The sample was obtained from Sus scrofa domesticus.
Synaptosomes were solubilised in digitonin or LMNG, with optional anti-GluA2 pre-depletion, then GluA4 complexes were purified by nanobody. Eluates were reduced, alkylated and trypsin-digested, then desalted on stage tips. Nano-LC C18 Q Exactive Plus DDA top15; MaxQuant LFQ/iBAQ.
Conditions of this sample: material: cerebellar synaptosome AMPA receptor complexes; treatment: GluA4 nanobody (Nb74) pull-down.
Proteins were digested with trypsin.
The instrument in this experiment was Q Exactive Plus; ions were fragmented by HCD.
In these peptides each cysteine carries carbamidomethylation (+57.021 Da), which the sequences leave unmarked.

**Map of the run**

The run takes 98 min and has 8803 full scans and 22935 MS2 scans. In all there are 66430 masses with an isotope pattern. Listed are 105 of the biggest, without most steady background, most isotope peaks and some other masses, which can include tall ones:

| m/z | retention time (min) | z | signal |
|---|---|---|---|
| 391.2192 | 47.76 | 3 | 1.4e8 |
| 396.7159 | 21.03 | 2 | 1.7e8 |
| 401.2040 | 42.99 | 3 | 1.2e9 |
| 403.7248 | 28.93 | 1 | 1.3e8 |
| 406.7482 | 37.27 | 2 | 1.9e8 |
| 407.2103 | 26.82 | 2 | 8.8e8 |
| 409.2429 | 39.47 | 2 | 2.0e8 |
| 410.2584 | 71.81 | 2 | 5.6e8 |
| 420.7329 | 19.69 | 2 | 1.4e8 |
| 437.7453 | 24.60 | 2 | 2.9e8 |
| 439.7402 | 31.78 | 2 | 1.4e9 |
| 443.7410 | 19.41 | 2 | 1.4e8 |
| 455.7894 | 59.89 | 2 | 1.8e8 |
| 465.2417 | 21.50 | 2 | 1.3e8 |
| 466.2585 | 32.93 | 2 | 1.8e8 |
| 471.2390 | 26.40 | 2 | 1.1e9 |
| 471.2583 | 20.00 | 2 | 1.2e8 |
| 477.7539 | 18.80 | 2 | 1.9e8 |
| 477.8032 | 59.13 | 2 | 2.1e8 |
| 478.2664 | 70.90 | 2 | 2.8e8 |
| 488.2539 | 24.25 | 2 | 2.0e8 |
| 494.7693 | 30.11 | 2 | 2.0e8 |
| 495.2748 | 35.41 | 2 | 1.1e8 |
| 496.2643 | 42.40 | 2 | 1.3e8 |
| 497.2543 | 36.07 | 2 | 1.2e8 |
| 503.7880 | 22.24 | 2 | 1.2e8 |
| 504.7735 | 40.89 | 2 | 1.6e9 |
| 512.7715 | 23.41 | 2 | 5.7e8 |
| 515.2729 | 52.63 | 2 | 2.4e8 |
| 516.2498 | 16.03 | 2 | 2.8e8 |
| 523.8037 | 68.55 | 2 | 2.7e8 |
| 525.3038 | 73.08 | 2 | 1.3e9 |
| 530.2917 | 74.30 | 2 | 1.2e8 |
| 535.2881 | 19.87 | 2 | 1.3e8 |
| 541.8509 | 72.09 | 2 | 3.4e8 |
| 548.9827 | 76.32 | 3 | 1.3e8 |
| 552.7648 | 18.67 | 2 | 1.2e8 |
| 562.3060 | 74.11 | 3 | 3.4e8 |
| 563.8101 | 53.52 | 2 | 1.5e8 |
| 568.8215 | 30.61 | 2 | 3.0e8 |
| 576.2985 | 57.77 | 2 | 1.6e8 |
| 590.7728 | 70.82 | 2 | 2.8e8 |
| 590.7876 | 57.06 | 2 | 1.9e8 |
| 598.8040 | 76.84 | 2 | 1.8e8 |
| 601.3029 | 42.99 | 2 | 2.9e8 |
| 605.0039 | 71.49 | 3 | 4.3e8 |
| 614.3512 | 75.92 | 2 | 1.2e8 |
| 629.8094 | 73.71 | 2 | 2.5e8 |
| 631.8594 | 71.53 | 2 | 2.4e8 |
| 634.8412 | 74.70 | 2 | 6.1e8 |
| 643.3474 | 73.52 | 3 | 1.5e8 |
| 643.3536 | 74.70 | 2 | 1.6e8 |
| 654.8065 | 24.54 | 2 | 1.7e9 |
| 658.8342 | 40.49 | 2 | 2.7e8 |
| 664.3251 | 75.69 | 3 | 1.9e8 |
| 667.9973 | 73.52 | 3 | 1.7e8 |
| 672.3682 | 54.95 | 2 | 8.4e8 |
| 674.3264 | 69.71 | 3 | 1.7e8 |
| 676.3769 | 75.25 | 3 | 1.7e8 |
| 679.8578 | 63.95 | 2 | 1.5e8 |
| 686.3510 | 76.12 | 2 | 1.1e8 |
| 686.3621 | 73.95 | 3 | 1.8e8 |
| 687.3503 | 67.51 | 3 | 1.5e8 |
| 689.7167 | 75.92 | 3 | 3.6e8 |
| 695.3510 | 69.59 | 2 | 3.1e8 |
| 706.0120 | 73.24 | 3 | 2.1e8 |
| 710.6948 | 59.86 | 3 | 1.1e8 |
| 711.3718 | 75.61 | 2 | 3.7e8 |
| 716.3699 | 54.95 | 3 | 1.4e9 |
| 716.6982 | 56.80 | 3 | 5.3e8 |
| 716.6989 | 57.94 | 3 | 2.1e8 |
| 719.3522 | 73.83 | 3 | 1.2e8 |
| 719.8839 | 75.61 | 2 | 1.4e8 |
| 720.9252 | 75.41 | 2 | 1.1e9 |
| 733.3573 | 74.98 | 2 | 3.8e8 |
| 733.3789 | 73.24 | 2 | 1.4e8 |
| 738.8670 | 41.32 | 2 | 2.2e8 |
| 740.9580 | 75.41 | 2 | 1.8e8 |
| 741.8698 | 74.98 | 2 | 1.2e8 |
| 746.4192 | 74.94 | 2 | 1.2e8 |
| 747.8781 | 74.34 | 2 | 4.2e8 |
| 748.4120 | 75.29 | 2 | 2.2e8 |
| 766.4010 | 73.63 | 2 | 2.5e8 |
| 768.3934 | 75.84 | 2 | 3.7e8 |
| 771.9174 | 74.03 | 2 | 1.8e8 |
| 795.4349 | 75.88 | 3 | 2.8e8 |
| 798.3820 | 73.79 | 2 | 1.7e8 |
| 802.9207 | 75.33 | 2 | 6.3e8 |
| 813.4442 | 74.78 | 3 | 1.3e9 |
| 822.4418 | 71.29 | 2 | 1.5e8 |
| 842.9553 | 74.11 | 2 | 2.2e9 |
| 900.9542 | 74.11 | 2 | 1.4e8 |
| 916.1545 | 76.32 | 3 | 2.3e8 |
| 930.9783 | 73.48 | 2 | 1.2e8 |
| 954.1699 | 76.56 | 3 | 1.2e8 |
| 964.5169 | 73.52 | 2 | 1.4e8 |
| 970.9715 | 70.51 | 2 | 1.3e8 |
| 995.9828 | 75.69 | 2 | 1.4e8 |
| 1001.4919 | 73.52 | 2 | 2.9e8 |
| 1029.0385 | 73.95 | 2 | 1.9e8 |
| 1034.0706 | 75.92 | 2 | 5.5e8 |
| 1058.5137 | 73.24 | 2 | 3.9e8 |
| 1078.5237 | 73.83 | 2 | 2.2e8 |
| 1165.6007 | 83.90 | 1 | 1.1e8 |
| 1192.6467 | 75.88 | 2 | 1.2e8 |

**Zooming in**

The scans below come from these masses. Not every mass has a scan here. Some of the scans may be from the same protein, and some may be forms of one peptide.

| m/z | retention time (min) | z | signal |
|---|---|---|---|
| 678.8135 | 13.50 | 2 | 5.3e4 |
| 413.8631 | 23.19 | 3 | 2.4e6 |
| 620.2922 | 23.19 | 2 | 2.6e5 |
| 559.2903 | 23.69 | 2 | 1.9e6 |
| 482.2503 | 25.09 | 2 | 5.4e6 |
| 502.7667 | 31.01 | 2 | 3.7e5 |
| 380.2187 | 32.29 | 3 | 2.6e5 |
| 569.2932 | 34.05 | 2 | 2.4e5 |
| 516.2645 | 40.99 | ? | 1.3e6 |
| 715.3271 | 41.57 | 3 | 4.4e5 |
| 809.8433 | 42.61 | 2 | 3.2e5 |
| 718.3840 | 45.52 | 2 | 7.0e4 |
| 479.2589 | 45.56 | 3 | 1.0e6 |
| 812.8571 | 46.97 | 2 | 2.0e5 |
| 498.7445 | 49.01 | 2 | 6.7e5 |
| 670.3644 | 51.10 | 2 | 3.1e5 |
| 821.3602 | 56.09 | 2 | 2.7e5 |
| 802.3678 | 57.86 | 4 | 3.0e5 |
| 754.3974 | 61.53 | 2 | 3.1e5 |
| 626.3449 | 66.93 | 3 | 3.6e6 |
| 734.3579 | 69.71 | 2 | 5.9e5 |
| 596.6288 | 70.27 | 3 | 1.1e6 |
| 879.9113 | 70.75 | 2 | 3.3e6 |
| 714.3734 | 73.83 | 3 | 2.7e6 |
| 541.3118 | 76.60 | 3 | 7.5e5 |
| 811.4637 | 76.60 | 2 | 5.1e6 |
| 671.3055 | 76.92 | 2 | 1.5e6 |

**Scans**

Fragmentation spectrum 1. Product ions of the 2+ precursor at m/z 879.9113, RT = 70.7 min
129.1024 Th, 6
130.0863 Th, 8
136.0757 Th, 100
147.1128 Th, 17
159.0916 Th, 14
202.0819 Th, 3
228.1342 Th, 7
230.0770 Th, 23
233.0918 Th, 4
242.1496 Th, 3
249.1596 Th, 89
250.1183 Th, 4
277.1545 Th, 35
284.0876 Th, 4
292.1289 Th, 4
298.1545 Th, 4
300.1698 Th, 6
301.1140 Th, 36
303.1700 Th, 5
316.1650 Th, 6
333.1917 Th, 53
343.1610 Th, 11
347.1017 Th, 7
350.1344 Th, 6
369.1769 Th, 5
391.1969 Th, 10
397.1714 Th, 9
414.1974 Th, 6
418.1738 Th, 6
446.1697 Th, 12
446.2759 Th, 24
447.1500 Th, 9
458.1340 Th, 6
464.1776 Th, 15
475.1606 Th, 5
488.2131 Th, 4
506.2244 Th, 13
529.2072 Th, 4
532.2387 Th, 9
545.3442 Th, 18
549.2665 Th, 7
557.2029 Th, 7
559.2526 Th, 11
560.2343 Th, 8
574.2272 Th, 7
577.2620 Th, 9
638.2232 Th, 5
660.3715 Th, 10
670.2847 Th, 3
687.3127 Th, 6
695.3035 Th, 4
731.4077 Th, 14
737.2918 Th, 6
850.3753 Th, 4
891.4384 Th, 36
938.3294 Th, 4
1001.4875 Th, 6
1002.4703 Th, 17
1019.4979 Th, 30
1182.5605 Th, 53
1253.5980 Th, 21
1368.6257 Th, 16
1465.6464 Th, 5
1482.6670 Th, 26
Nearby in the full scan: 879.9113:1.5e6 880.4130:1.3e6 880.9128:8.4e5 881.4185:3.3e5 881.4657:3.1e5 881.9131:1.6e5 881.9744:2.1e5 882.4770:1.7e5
Likeliest peptide: YLNDAYQCADVIWK (99%)
Protein: Glutathione S-transferase LANCL1 (LANCL1, A0A8D0MU85)
Ions assigned:
129.10 → y1-H2O
130.09 → y1-NH3
136.08 → Imm-Y
147.11 → y1
159.09 → Imm-W
202.08 → int. ND-CO
228.13 → int. LN
230.08 → int. ND
249.16 → a2
277.15 → b2
292.13 → int. YQ
300.17 → int. IW
301.11 → int. NDA
316.17 → y2-NH3
333.19 → y2
343.16 → int. LND
347.10 → int. CAD
350.13 → int. DAY
391.20 → b3
414.20 → int. LNDA
446.17 → int. CADV
446.28 → y3
464.18 → int. NDAY
475.16 → int. QCAD
488.21 → b4-H2O
506.22 → b4
545.34 → y4
549.27 → a5
559.25 → b5-H2O
560.23 → b5-NH3
577.26 → b5
660.37 → y5
731.41 → y6
850.38 → b7-H2O
891.44 → y7
1001.49 → y8-H2O
1002.47 → y8-NH3
1019.50 → y8
1182.56 → y9
1253.60 → y10
1368.63 → y11
1465.65 → y12-NH3
1482.67 → y12

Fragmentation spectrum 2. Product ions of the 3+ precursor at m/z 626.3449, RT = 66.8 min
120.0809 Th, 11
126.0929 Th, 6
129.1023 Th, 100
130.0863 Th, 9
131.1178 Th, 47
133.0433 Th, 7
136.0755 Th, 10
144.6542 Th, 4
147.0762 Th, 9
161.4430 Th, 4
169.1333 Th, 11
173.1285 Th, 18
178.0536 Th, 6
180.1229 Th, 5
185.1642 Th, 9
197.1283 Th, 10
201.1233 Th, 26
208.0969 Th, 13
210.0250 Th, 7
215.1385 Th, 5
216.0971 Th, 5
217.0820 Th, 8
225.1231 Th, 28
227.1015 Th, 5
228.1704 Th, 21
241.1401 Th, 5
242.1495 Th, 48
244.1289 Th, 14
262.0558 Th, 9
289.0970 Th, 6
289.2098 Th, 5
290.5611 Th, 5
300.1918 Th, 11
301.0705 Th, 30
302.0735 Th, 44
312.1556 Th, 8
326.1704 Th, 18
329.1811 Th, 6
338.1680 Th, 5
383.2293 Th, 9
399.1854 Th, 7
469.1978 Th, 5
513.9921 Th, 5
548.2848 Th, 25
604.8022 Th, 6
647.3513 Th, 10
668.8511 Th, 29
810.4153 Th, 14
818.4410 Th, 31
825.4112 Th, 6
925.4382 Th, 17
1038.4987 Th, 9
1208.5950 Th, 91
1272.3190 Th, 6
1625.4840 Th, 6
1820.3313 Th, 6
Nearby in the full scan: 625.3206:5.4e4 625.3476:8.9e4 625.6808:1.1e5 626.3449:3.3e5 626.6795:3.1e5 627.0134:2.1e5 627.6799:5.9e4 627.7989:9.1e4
Likeliest peptide: LQSLVKPSVDYVCQLK (99%)
Protein: Glutathione S-transferase LANCL1 (LANCL1, A0A8D0MU85)
Ions assigned:
129.10 → y1-H2O
130.09 → y1-NH3
133.04 → Imm-C(cam)
136.08 → Imm-Y
225.12 → b2-NH3
242.15 → b2
300.19 → int. SLV
312.16 → b3-NH3
329.18 → b3
399.19 → int. PSVD
548.28 → y4
604.80 → y10²⁺
647.35 → y5
668.85 → y11²⁺
810.42 → y6
818.44 → y14²⁺
925.44 → y7
1208.60 → y10

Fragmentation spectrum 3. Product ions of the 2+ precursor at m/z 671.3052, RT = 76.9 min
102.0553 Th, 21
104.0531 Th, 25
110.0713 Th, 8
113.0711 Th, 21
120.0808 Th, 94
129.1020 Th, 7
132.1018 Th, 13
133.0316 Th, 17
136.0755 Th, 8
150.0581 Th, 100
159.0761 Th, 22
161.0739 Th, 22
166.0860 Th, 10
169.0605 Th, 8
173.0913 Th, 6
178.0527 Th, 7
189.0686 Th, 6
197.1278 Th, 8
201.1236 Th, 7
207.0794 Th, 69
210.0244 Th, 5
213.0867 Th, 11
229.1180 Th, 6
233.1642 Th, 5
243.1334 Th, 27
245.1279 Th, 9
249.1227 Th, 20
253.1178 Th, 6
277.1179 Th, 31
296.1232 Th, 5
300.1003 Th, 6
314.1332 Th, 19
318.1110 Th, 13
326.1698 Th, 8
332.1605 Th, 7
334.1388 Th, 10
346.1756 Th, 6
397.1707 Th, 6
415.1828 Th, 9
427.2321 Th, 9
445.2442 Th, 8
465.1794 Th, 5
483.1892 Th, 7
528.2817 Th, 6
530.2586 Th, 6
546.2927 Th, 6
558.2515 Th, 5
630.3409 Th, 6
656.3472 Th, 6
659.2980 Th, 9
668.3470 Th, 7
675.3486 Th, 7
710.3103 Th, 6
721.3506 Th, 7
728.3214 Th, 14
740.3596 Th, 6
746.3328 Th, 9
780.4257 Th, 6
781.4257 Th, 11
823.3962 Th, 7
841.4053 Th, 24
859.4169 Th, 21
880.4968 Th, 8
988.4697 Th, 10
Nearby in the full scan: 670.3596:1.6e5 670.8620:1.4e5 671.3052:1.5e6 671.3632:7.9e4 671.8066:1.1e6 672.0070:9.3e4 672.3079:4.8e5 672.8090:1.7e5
Likeliest peptide: TPDTPFSLFEGM (99%)
Protein: Glutathione S-transferase LANCL1 (LANCL1, A0A8D0MU85)
Ions assigned:
102.06 → Imm-E
104.05 → Imm-M
120.08 → Imm-F
150.06 → y1
189.07 → y2-H2O
201.12 → int. SL
207.08 → y2
213.09 → int. PD
245.13 → int. PF
249.12 → int. FE-CO
277.12 → int. FE
296.12 → b3-H2O
314.13 → b3
318.11 → y3-H2O
332.16 → int. PFS
334.14 → int. FEG
346.18 → int. TPF
397.17 → b4-H2O
415.18 → b4
445.24 → int. PFSL
465.18 → y4-H2O
483.19 → y4
558.25 → int. PDTPF
659.30 → b6
721.35 → int. PFSLFE
728.32 → b7-H2O
746.33 → b7
841.41 → b8-H2O
859.42 → b8
988.47 → b9-H2O

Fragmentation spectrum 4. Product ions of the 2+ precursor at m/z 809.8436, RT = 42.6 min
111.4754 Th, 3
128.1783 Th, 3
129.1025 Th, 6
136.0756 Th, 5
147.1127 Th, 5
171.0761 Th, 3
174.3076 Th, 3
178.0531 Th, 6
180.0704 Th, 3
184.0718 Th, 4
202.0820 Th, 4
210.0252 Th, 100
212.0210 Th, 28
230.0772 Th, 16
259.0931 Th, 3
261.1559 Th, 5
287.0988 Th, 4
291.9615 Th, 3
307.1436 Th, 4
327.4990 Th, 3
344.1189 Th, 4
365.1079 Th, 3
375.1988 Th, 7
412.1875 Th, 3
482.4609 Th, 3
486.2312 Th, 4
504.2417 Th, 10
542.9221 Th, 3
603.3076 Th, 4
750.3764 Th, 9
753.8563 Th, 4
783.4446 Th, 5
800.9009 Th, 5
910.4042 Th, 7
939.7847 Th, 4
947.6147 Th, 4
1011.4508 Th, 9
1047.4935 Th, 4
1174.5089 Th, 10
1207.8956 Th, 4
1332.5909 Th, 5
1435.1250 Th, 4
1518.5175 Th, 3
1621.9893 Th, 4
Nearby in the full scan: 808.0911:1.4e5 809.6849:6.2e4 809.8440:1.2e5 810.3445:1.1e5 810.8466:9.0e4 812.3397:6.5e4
Likeliest peptide: NDGGTYTCFVENNK (99%)
Protein: Contactin-1 (A0A480L4H2)
Ions assigned:
129.10 → y1-H2O
136.08 → Imm-Y
147.11 → y1
202.08 → a2
230.08 → b2
261.16 → y2
287.10 → b3
344.12 → b4
375.20 → y3
486.23 → y4-H2O
504.24 → y4
603.31 → y5
750.38 → y6
910.40 → y7
1011.45 → y8
1174.51 → y9
1332.59 → y11

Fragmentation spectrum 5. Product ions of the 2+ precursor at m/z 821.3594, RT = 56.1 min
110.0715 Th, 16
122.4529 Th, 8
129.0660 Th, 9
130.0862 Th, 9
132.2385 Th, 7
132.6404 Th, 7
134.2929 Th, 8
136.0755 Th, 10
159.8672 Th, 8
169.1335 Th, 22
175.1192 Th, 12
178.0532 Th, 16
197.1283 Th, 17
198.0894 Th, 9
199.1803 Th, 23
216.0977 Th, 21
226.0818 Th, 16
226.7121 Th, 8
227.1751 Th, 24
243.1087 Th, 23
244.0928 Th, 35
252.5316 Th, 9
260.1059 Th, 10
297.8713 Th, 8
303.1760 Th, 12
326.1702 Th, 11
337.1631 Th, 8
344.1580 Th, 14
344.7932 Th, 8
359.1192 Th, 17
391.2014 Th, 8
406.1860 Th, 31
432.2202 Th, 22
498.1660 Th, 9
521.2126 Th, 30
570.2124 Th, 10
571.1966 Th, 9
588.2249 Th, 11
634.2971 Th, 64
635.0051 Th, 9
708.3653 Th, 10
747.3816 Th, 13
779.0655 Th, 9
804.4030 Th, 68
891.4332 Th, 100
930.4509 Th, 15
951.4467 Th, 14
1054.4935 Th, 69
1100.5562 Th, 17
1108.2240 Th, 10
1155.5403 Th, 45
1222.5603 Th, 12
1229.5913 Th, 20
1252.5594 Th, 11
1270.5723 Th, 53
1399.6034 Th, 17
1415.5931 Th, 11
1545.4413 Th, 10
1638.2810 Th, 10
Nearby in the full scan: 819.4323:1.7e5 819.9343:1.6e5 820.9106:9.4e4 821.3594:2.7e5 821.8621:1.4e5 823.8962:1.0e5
Likeliest peptide: GANEDTYSGILDCAR (99%)
Protein: Mitochondrial glutamate carrier 1 (SLC25A22, A0A0B8RSA0)
Ions assigned:
129.07 → b2
136.08 → Imm-Y
175.12 → y1
199.18 → int. IL-CO
216.10 → int. NE-CO
226.08 → b3-NH3
227.18 → int. IL
243.11 → b3
244.09 → int. NE
359.12 → int. NED
406.19 → y3
521.21 → y4
570.21 → b6-H2O
571.20 → b6-NH3
588.22 → b6
634.30 → y5
747.38 → y6
804.40 → y7
891.43 → y8
1054.49 → y9
1155.54 → y10
1252.56 → y11-H2O
1270.57 → y11
1399.60 → y12

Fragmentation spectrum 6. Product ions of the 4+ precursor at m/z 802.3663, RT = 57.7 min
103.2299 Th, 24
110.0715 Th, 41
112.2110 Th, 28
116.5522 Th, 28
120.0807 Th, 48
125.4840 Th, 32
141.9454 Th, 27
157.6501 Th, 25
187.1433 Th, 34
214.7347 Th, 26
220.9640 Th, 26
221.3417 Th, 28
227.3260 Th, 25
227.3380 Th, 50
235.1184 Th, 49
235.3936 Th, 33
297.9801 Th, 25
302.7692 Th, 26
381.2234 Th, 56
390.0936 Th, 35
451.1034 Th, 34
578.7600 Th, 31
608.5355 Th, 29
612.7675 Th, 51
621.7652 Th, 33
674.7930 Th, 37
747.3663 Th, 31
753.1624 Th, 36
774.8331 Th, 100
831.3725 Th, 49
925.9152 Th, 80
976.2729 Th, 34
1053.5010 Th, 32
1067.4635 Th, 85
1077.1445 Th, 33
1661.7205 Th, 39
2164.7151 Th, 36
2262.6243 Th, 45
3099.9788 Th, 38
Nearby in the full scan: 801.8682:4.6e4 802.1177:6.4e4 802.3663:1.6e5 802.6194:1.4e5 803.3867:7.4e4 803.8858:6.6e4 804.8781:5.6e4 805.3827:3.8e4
Likeliest peptide: TPSELHNDNFSLSTIAEGSHPNDDSSAPHK at M+2 (55%); else another sequence or form (45%)
Protein: Chondroitin sulfate proteoglycan 5 (CSPG5, A0A8D0JMK9), if the peptide is right
Ions assigned:
110.07 → Imm-H
120.08 → Imm-F
381.22 → y3
612.77 → b11-H2O²⁺
621.77 → b11²⁺
674.79 → y13²⁺
774.83 → y15²⁺
831.37 → y16²⁺
1067.46 → y10
1661.72 → y16

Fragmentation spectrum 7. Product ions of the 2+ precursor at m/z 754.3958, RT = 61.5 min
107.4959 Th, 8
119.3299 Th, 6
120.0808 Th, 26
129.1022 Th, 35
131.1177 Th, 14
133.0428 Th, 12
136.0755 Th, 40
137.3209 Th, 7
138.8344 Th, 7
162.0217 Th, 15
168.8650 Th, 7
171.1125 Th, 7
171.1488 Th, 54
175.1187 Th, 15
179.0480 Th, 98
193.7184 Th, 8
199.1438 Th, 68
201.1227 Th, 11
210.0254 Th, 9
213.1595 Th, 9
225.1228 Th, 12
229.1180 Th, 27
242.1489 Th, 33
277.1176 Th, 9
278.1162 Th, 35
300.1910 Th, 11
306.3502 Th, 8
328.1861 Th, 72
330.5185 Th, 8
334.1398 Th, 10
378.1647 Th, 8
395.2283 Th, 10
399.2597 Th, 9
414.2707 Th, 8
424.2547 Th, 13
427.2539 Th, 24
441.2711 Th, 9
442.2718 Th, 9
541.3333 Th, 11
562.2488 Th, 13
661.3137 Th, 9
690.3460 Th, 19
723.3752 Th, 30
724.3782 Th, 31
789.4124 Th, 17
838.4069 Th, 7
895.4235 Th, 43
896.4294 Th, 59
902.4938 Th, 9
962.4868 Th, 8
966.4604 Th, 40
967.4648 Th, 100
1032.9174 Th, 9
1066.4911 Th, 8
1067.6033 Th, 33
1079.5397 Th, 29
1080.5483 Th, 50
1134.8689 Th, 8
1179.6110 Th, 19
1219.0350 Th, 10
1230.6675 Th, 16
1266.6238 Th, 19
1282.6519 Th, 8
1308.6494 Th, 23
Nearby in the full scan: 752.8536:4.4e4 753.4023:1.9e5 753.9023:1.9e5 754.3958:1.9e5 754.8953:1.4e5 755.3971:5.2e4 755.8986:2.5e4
Compared with scan 2, the neutral mass is about 369.24 Da lighter. Shared peaks include scan 2's b2. Shifted by that mass: scan 2's y4 to 179.05 (y1 here), y5 to 278.12 (y2 here).
Likeliest peptide: LQSLVKPSVDYVC (99%)
Protein: Glutathione S-transferase LANCL1 (LANCL1, A0A8D0MU85)
Ions assigned:
133.04 → Imm-C(cam)
136.08 → Imm-Y
179.05 → y1
225.12 → b2-NH3
242.15 → b2
278.12 → y2
300.19 → int. SLV
378.16 → int. VDY
414.27 → a4
424.25 → b4-H2O
427.25 → b8²⁺
442.27 → b4
541.33 → b5
562.25 → int. PSVDY
661.31 → int. PSVDYV
967.46 → y8
1067.60 → b10
1179.61 → y10
1230.67 → b11
1266.62 → y11

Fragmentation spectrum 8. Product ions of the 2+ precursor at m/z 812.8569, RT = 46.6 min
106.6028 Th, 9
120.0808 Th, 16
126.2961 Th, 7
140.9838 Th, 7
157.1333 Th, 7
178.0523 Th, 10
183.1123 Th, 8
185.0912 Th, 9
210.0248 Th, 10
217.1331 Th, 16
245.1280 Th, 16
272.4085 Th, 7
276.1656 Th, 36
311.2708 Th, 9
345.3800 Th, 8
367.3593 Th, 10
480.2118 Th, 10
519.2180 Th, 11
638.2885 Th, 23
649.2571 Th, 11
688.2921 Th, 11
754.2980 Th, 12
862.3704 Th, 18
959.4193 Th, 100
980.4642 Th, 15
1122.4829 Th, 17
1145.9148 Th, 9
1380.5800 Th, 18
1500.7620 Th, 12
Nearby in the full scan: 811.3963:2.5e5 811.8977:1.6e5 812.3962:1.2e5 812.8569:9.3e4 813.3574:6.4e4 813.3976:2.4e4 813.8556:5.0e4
Likeliest peptide: FPSGNYPPCVDDTR (90%)
Protein: Glutathione S-transferase LANCL1 (LANCL1, A0A8D0MU85)
Ions assigned:
120.08 → Imm-F
185.09 → int. PS
217.13 → a2
245.13 → b2
276.17 → y2
480.21 → y8²⁺
519.22 → int. PSGNY
649.26 → b6-NH3
862.37 → y7
959.42 → y8
1122.48 → y9
1380.58 → y12

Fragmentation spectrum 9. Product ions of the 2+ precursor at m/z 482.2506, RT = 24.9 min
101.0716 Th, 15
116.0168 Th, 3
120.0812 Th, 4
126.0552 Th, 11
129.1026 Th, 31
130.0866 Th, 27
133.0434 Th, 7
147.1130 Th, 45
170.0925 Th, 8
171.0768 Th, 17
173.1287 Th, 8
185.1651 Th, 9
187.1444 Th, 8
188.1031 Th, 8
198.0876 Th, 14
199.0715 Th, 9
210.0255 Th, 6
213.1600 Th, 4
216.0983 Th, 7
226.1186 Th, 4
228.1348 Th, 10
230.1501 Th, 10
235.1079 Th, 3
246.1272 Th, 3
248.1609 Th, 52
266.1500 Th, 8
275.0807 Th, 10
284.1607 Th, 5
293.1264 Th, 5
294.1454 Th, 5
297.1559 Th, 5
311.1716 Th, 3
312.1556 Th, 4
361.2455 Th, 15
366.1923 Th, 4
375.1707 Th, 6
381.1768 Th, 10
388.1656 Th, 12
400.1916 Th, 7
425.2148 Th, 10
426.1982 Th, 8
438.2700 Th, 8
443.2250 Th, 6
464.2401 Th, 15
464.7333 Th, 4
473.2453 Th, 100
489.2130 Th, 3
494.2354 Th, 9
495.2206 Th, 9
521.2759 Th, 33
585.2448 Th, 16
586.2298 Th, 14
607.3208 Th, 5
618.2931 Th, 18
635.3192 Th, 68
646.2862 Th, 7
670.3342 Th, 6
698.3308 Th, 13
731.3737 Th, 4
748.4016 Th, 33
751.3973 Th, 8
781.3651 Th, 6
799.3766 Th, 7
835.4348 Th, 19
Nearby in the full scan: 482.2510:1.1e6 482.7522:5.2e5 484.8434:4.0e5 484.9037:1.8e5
Likeliest peptide: QSLNCLTK (99%)
Protein: Glutathione S-transferase LANCL1 (LANCL1, A0A8D0MU85)
Ions assigned:
101.07 → a1
129.10 → y1-H2O
130.09 → y1-NH3
133.04 → Imm-C(cam)
147.11 → y1
188.10 → a2
198.09 → b2-H2O
199.07 → b2-NH3
216.10 → b2
228.13 → int. LN
230.15 → y2-H2O
248.16 → y2
275.08 → int. NC
311.17 → b3-H2O
312.16 → b3-NH3
361.25 → y3
366.19 → y6-NH3²⁺
375.17 → int. CLT
388.17 → int. LNC
425.21 → b4-H2O
426.20 → b4-NH3
443.23 → b4
473.25 → parent-H2O²⁺
489.21 → int. NCLT
521.28 → y4
585.24 → b5-H2O
586.23 → b5-NH3
618.29 → y5-NH3
635.32 → y5
698.33 → b6-H2O
731.37 → y6-NH3
748.40 → y6
799.38 → b7-H2O
835.43 → y7

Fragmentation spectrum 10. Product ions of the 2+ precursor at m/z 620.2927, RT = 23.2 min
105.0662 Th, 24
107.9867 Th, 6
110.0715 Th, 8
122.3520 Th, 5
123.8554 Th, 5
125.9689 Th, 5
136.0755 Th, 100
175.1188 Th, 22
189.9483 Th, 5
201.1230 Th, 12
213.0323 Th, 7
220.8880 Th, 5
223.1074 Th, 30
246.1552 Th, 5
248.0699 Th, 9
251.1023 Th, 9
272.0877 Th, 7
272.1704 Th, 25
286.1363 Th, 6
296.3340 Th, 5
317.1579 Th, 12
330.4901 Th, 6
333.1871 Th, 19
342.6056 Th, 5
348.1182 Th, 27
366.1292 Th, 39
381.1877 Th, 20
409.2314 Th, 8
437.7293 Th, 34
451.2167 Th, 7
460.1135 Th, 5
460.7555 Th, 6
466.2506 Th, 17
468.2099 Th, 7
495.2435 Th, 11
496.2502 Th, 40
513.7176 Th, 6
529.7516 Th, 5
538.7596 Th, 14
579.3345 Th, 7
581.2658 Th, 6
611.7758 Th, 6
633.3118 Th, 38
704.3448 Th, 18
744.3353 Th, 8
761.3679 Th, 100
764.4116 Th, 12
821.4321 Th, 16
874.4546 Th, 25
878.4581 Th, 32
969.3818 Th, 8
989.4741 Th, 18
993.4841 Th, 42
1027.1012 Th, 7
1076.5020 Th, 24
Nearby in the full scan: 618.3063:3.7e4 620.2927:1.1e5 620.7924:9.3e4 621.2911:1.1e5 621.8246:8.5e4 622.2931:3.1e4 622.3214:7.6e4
Likeliest peptide: YSDLGAHYSAR (99%)
Protein: NADH dehydrogenase [ubiquinone] 1 beta subcomplex subunit 10 (A0A8D0R7A9)
Ions assigned:
110.07 → Imm-H
136.08 → Imm-Y
175.12 → y1
223.11 → a2
246.16 → y2
251.10 → b2
317.16 → y5²⁺
333.19 → y3
348.12 → b3-H2O
366.13 → b3
381.19 → y7²⁺
437.73 → y8²⁺
495.24 → y9²⁺
496.25 → y4
529.75 → y10-H2O²⁺
538.76 → y10²⁺
611.78 → parent-NH3²⁺
633.31 → y5
704.34 → y6
744.34 → b7
761.37 → y7
874.45 → y8
989.47 → y9
1076.50 → y10

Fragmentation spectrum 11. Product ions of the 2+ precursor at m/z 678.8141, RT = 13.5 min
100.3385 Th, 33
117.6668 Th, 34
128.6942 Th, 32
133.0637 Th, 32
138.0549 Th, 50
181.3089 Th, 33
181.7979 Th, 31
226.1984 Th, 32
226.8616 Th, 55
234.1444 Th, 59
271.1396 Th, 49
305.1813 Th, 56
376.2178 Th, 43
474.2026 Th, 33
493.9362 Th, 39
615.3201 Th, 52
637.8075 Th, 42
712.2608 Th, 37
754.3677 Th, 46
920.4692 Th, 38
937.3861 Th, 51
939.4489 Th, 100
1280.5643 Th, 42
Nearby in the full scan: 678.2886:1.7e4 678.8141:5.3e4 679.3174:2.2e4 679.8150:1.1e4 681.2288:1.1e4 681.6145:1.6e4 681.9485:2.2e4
Likeliest peptide: VGNM(+15.99)GQTNYAASK (99%)
Protein: (3R)-3-hydroxyacyl-CoA dehydrogenase (HSD17B8, Q9XT00)
Ions assigned:
234.14 → y2
271.14 → b3
305.18 → y3
376.22 → y4
754.37 → y7
939.45 → y9

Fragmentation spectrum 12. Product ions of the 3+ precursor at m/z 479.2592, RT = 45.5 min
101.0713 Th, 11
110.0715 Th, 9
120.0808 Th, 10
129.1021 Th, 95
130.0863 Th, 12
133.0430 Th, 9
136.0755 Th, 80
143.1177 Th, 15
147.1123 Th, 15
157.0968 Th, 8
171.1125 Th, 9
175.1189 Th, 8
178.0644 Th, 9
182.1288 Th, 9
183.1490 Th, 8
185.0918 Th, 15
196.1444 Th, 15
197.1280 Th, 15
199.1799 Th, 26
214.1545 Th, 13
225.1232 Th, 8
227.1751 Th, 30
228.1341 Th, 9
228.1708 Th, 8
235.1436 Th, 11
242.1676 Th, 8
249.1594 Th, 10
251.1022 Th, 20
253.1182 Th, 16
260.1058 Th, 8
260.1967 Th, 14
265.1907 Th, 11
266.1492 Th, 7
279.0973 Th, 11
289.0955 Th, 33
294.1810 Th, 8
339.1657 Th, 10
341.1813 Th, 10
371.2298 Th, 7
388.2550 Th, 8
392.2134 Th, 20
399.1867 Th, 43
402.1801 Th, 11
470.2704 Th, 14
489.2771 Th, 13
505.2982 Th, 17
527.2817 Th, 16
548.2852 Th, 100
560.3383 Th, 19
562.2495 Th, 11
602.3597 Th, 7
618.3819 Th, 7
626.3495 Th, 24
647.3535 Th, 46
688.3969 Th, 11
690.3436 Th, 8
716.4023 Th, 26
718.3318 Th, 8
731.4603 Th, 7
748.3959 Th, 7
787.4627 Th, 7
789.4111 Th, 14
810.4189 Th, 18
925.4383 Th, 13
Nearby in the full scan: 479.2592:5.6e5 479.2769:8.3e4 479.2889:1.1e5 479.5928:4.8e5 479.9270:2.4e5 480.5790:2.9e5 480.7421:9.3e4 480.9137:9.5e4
Relative to scan 2, this peptide measures about 441.26 Da lighter. Shared peaks include that scan's y4, y5, y6 and y7.
Likeliest peptide: VKPSVDYVCQLK (99%)
Protein: Glutathione S-transferase LANCL1 (LANCL1, A0A8D0MU85)
Ions assigned:
101.07 → Imm-Q
129.10 → y1-H2O
130.09 → y1-NH3
133.04 → Imm-C(cam)
136.08 → Imm-Y
147.11 → y1
228.17 → b2
260.20 → y2
371.23 → y3-NH3
388.26 → y3
399.19 → int. PSVD
402.18 → int. CQL
548.29 → y4
562.25 → int. PSVDY
626.35 → b6
647.35 → y5
789.41 → b7
810.42 → y6
925.44 → y7

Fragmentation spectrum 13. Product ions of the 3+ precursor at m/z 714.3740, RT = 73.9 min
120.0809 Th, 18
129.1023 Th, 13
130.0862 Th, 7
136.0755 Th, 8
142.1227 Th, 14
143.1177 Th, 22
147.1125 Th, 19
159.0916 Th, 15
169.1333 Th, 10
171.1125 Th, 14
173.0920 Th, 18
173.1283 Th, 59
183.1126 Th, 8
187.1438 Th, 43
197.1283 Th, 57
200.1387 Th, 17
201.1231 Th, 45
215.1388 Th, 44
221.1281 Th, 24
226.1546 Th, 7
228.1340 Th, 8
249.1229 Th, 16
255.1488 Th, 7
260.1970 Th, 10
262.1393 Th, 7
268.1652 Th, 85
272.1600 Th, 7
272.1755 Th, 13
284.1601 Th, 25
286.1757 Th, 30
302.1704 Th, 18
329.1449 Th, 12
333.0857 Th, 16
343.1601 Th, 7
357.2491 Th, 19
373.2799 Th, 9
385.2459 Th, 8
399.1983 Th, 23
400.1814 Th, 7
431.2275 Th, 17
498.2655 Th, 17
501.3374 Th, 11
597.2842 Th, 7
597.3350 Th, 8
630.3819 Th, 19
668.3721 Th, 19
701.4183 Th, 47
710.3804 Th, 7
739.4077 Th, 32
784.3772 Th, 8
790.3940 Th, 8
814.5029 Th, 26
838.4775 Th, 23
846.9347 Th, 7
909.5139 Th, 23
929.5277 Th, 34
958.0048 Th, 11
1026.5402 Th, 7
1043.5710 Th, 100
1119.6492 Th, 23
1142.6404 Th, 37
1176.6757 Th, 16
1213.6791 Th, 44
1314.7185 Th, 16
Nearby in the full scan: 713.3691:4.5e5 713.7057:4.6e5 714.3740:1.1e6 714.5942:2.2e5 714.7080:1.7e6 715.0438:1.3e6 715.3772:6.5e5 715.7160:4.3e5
Likeliest peptide: SITFLCGDAGPLAVAAVVHDK (99%)
Protein: Glutathione S-transferase LANCL1 (LANCL1, A0A8D0MU85)
Ions assigned:
120.08 → Imm-F
129.10 → y1-H2O
130.09 → y1-NH3
147.11 → y1
173.13 → a2
183.11 → b2-H2O
201.12 → b2
262.14 → y2
268.17 → int. GPL
284.16 → b3-H2O
302.17 → b3
333.09 → int. CGD
399.20 → y3
431.23 → b4-H2O
498.27 → y4
597.34 → y5
668.37 → y6
710.38 → y15²⁺
739.41 → y7
790.39 → y16²⁺
838.48 → y8
846.93 → y17²⁺
909.51 → y9
1119.65 → y11
1176.68 → y12

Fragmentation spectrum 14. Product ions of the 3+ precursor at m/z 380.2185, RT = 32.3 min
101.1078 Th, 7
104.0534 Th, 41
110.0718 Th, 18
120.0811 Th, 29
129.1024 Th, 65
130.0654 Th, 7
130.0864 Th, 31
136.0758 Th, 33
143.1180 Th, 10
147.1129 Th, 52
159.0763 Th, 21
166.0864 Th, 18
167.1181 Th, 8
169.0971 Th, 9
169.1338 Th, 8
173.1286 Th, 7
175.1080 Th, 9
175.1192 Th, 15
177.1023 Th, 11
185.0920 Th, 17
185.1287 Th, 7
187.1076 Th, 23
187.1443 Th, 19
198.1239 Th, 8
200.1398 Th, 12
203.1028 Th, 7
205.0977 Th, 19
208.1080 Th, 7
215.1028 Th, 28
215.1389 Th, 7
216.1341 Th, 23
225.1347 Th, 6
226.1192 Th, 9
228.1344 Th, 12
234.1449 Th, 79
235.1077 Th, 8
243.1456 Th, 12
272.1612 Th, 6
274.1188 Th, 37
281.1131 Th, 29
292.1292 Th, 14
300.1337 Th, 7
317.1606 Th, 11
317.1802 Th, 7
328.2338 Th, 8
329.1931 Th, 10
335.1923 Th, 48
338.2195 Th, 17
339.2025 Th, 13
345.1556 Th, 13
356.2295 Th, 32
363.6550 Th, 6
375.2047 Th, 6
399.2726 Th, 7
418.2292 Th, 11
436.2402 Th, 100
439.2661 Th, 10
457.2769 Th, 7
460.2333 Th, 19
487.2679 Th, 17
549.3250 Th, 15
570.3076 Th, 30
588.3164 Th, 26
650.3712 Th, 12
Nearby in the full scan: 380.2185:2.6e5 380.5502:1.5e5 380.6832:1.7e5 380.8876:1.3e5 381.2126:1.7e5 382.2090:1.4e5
Likeliest peptide: unassigned

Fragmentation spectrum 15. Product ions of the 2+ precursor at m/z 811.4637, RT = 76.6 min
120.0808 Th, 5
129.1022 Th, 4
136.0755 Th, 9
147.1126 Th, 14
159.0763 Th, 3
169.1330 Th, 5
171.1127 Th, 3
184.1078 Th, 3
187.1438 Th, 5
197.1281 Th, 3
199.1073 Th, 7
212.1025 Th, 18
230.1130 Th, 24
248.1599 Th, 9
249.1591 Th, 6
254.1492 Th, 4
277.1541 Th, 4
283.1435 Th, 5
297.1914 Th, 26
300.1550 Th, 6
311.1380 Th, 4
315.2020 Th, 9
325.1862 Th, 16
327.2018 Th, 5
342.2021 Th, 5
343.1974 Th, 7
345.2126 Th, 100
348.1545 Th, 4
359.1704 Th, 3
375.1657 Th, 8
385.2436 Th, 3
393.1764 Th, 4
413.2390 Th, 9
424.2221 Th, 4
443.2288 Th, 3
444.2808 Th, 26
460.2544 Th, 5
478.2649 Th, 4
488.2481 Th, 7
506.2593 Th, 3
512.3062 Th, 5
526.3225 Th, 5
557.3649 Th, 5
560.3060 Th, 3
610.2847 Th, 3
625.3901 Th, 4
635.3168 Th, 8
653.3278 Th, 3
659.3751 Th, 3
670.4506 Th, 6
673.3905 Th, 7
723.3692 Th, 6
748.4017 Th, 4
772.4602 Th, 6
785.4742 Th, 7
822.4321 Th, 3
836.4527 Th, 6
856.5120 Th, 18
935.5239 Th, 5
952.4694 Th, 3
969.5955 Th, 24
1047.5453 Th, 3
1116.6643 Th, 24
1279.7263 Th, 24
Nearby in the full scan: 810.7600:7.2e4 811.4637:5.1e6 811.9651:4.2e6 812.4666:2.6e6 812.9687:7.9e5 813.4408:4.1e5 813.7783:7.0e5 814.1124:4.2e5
Likeliest peptide: AGTIYFLADLLVPTK (99%)
Protein: Glutathione S-transferase LANCL1 (LANCL1, A0A8D0MU85)
Ions assigned:
120.08 → Imm-F
129.10 → y1-H2O
136.08 → Imm-Y
147.11 → y1
159.08 → int. GT
169.13 → int. VP-CO
171.11 → int. PT-CO
197.13 → int. VP
199.11 → int. PT
212.10 → b3-H2O
230.11 → b3
248.16 → y2
249.16 → int. IY-CO
277.15 → int. IY
283.14 → int. YF-CO
300.16 → int. LAD
311.14 → int. YF
315.20 → a4
325.19 → b4-H2O
327.20 → y3-H2O
342.20 → int. DLL
343.20 → b4
345.21 → y3
413.24 → int. LADL
424.22 → int. IYF
444.28 → y4
478.26 → a5
488.25 → b5-H2O
506.26 → b5
557.36 → y5
635.32 → b6-H2O
653.33 → b6
670.45 → y6
748.40 → b7-H2O
785.47 → y7
856.51 → y8
952.47 → b9
969.60 → y9
1047.55 → b10-H2O
1116.66 → y10
1279.73 → y11

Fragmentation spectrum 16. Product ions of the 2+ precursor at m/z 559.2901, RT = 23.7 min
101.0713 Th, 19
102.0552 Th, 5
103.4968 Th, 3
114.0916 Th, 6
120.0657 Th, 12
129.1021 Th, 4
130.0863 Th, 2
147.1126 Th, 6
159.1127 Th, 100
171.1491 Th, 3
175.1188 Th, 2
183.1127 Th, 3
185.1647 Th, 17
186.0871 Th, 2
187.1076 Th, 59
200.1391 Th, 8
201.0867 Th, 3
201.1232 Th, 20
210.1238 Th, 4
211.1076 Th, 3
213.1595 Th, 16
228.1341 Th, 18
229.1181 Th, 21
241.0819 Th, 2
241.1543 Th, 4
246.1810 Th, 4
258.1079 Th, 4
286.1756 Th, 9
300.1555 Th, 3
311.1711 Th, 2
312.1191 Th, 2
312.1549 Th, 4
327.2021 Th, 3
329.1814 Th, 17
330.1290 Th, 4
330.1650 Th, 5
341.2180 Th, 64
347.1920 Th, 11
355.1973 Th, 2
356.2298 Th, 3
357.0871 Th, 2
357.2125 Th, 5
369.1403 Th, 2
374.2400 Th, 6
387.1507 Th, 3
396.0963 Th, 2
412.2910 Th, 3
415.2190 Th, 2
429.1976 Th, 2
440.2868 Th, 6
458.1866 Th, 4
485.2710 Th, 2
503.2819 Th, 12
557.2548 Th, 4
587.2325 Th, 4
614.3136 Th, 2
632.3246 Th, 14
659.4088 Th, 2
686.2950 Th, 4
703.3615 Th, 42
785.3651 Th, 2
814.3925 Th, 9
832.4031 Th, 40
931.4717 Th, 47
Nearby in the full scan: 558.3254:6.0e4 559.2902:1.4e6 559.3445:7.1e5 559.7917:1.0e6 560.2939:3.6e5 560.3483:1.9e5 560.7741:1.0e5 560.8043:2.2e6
Likeliest peptide: SVVEAEEQVK (99%)
Protein: Chondroitin sulfate proteoglycan 5 (CSPG5, A0A8D0JMK9)
Ions assigned:
101.07 → Imm-Q
102.06 → Imm-E
129.10 → y1-H2O
130.09 → y1-NH3
147.11 → y1
159.11 → a2
187.11 → b2
200.14 → int. QV-CO
201.09 → int. EA
201.12 → int. VE-CO
211.11 → int. VE-H2O
228.13 → int. QV
229.12 → int. VE
246.18 → y2
258.11 → int. EQ
286.18 → b3
300.16 → int. VEA
312.12 → int. EAE-H2O
330.13 → int. EAE
356.23 → y3-H2O
357.21 → y3-NH3
369.14 → int. EEQ-H2O
374.24 → y3
387.15 → int. EEQ
415.22 → b4
429.20 → int. VEAE
458.19 → int. AEEQ
485.27 → y4-H2O
503.28 → y4
614.31 → y5-H2O
632.32 → y5
703.36 → y6
814.39 → y7-H2O
832.40 → y7
931.47 → y8

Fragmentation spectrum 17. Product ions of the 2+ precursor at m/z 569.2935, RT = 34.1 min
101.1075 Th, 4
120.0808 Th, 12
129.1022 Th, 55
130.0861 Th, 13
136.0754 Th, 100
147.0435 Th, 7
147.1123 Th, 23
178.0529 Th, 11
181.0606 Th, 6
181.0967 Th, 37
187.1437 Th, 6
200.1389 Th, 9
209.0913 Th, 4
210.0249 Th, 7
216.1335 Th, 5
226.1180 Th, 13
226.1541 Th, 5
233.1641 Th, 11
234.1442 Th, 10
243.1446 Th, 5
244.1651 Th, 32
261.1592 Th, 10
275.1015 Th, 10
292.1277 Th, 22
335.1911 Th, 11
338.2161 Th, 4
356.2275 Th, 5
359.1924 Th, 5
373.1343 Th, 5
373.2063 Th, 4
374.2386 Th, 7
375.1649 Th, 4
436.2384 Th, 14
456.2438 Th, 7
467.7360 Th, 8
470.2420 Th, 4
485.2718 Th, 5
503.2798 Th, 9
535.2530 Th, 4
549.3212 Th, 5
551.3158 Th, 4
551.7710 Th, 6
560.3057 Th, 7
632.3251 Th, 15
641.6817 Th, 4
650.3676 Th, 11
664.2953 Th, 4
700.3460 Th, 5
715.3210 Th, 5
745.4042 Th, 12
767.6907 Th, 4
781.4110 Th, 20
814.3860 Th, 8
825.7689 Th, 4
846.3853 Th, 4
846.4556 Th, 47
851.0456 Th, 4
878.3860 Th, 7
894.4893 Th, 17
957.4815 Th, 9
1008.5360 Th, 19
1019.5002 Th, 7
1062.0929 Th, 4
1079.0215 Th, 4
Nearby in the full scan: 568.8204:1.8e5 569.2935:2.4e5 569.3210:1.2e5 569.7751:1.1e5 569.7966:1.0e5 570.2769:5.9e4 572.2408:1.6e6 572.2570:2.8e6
Likeliest peptide: YQTIEENIK (99%)
Protein: Integral membrane protein 2B (ITM2B, Q52N47)
Ions assigned:
101.11 → Imm-K
129.10 → y1-H2O
130.09 → y1-NH3
136.08 → Imm-Y
147.11 → y1
275.10 → b2-NH3
292.13 → b2
356.23 → y3-H2O
373.13 → int. EEN
373.21 → y6²⁺
374.24 → y3
375.16 → b3-H2O
485.27 → y4-H2O
503.28 → y4
632.33 → y5
745.40 → y6
846.46 → y7
878.39 → b7
957.48 → y8-NH3

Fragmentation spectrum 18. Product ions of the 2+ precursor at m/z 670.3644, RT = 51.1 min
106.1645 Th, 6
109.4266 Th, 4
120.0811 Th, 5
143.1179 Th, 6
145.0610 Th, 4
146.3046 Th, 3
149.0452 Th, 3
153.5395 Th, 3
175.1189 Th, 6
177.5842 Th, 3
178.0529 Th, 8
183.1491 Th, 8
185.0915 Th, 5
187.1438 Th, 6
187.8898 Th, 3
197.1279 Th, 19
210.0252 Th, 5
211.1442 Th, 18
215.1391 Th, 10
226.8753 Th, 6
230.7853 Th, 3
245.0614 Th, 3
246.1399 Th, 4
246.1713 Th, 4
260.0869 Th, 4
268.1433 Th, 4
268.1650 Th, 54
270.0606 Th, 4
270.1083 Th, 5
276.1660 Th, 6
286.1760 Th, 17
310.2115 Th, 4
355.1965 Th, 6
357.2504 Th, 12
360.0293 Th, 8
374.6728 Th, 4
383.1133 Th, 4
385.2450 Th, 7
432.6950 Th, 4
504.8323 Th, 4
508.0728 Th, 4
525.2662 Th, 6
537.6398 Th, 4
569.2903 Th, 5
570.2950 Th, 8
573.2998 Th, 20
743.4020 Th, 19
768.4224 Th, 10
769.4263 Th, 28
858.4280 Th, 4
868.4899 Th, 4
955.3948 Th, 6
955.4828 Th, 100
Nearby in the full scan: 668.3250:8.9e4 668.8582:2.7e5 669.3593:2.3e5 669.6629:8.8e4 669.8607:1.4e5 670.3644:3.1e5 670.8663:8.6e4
Likeliest peptide: LTAVPDGIPAETR (99%)
Protein: Leucine rich repeat and Ig domain containing 3 (LINGO3, A0A4X1VUU7)
Ions assigned:
175.12 → y1
183.15 → int. IP-CO
187.14 → a2
197.13 → b2-H2O
211.14 → int. IP
215.14 → b2
268.17 → b3-H2O
270.11 → int. PDG
276.17 → y2
286.18 → b3
357.25 → a4
385.25 → b4
573.30 → y5
743.40 → y7
858.43 → y8
955.48 → y9

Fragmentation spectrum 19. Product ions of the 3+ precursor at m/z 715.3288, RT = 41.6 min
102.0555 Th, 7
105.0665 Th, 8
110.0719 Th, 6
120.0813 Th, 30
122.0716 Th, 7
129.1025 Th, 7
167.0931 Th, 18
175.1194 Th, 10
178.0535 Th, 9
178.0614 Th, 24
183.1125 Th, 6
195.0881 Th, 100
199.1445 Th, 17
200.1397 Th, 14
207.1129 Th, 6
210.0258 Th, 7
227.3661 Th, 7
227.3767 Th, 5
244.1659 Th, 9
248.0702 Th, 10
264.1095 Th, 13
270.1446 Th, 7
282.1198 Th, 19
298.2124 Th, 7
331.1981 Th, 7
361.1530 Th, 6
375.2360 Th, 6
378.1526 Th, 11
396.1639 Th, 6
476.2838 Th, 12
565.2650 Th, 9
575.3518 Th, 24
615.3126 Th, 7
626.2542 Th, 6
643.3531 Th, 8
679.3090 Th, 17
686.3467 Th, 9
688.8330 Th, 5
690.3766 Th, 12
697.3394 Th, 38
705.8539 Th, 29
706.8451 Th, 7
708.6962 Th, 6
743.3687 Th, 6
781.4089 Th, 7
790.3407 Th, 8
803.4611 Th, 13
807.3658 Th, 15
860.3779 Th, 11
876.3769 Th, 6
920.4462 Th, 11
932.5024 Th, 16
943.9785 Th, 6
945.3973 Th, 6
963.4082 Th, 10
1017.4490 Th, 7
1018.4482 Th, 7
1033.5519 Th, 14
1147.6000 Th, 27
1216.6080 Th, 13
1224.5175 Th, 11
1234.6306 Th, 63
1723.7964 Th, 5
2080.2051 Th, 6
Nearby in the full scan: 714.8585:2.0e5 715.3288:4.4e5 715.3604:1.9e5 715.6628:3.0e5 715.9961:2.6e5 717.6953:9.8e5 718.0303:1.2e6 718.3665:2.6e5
Likeliest peptide: SCLKEEESFNIQNSM(+15.99)SPK (99%)
Protein: Chondroitin sulfate proteoglycan 5 (CSPG5, A0A8D0JMK9)
Ions assigned:
102.06 → Imm-E
120.08 → Imm-F
129.10 → y1-H2O
244.17 → y2
248.07 → b2
331.20 → y3
361.15 → b3
565.27 → y5
615.31 → y6-CH4SO
679.31 → y6
743.37 → y7-CH4SO
807.37 → y7
876.38 → b7
920.45 → y8
945.40 → b8-H2O
963.41 → b8
1224.52 → b10

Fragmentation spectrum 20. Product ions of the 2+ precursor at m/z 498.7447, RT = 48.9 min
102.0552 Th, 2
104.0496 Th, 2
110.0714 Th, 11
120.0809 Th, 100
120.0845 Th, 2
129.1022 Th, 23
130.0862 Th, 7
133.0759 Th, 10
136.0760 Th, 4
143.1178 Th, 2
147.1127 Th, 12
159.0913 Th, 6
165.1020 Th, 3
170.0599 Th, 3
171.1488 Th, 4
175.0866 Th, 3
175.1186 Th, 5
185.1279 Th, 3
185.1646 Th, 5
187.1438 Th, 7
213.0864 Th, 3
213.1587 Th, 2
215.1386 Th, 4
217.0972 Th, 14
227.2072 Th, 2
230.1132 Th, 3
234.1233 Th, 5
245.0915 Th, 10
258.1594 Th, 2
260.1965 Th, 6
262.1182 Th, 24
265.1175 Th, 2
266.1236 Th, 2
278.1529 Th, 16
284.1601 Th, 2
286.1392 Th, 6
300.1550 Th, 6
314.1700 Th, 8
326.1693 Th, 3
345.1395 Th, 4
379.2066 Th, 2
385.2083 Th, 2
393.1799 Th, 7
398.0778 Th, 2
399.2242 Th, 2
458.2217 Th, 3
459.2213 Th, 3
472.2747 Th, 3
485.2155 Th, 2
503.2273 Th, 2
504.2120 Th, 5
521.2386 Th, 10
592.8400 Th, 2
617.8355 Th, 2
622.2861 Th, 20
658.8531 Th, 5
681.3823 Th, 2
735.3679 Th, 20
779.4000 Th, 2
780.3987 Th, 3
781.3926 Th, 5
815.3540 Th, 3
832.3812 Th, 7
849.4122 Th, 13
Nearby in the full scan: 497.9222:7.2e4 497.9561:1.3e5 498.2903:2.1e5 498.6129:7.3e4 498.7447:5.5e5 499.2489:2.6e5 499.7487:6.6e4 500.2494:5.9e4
Likeliest peptide: FNLTQDMK (99%)
Protein: Glutathione S-transferase LANCL1 (LANCL1, A0A8D0MU85)
Ions assigned:
120.08 → Imm-F
129.10 → y1-H2O
130.09 → y1-NH3
147.11 → y1
187.14 → int. LT-CO
215.14 → int. LT
230.11 → int. TQ
234.12 → a2
245.09 → b2-NH3
262.12 → b2
278.15 → y2
345.14 → int. TQD
393.18 → y3
458.22 → int. LTQD
459.22 → b4-NH3
503.23 → y4-H2O
504.21 → y4-NH3
521.24 → y4
622.29 → y5
735.37 → y6
849.41 → y7

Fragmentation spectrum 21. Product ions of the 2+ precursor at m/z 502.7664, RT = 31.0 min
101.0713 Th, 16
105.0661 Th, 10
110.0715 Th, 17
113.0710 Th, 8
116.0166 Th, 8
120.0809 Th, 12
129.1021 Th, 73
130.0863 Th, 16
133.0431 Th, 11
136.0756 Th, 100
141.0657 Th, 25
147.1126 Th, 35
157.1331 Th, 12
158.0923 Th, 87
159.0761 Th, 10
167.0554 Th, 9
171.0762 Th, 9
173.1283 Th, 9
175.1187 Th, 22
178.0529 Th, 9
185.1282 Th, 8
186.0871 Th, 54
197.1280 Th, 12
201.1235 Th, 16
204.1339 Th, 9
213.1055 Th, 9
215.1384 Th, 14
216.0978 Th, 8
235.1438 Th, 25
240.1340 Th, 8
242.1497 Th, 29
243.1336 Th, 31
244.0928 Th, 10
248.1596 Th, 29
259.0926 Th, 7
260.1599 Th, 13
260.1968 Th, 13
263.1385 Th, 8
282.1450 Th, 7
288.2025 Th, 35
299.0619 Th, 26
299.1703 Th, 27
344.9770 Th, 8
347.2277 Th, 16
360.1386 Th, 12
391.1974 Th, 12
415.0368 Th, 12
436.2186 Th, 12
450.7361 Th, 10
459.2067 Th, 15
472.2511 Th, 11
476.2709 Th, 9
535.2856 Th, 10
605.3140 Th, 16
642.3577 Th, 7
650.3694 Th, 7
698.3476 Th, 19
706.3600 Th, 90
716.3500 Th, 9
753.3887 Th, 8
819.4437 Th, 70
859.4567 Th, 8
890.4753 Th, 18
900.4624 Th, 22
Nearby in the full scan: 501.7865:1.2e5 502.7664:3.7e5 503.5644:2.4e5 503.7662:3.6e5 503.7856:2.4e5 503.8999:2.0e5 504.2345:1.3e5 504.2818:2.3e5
Likeliest peptide: NALTEEVTK (99%)
Protein: Dehydrogenase/reductase 7 (DHRS7, A0A8D0SZ12)
Ions assigned:
129.10 → y1-H2O
130.09 → y1-NH3
147.11 → y1
158.09 → a2
186.09 → b2
248.16 → y2
282.15 → b3-NH3
299.17 → b3
347.23 → y3
360.14 → int. TEE
459.21 → int. TEEV
476.27 → y4
605.31 → y5
706.36 → y6
819.44 → y7
890.48 → y8

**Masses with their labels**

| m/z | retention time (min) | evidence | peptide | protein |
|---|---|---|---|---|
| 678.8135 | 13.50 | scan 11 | VGNM(+15.99)GQTNYAASK | HSD17B8 |
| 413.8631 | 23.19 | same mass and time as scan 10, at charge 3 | YSDLGAHYSAR | NADH dehydrogenase [ubiquinone] 1 beta subcomplex subunit 10 (A0A8D0R7A9) |
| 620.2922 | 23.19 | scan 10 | YSDLGAHYSAR | NADH dehydrogenase [ubiquinone] 1 beta subcomplex subunit 10 (A0A8D0R7A9) |
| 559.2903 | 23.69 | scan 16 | SVVEAEEQVK | CSPG5 |
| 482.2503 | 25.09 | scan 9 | QSLNCLTK | LANCL1 |
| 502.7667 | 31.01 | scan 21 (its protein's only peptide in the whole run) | NALTEEVTK | DHRS7 (rests on one peptide) |
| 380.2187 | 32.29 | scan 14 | not assigned | - |
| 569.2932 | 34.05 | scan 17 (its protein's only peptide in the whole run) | YQTIEENIK | ITM2B (rests on one peptide) |
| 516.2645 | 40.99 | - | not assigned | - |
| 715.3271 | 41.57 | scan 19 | SCLKEEESFNIQNSM(+15.99)SPK | CSPG5 |
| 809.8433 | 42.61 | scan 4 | NDGGTYTCFVENNK | Contactin-1 (A0A480L4H2) |
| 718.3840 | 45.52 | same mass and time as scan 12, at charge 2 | VKPSVDYVCQLK | LANCL1 |
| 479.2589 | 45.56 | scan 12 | VKPSVDYVCQLK | LANCL1 |
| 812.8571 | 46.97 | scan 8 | FPSGNYPPCVDDTR | LANCL1 |
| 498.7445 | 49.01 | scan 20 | FNLTQDMK | LANCL1 |
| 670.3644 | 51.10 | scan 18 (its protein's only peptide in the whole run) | LTAVPDGIPAETR | LINGO3 (rests on one peptide) |
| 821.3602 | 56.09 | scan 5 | GANEDTYSGILDCAR | SLC25A22 |
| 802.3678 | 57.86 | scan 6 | TPSELHNDNFSLSTIAEGSHPNDDSSAPHK at M+2 (uncertain) | CSPG5, if the peptide is right |
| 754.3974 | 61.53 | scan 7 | LQSLVKPSVDYVC | LANCL1 |
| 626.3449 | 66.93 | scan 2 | LQSLVKPSVDYVCQLK | LANCL1 |
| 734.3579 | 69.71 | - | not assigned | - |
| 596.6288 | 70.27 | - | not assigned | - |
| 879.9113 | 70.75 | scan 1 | YLNDAYQCADVIWK | LANCL1 |
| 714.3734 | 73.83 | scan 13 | SITFLCGDAGPLAVAAVVHDK | LANCL1 |
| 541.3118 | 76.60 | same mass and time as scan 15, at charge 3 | AGTIYFLADLLVPTK | LANCL1 |
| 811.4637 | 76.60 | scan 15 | AGTIYFLADLLVPTK | LANCL1 |
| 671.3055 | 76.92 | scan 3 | TPDTPFSLFEGM | LANCL1 |

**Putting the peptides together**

- Scans 1, 2, 3, 7, 8, 9, 12, 13, 15 and 20: 10 peptides of Glutathione S-transferase LANCL1 (LANCL1, A0A8D0MU85). These scans cover residues 111-118, 120-140, 257-286, 315-328, 353-360 and 382-408 of its 416 residues.
- Scans 16 and 19: 2 peptides of Chondroitin sulfate proteoglycan 5 (CSPG5, A0A8D0JMK9). These scans cover residues 108-117 and 576-593 of its 614 residues. Scan 6 may belong here too.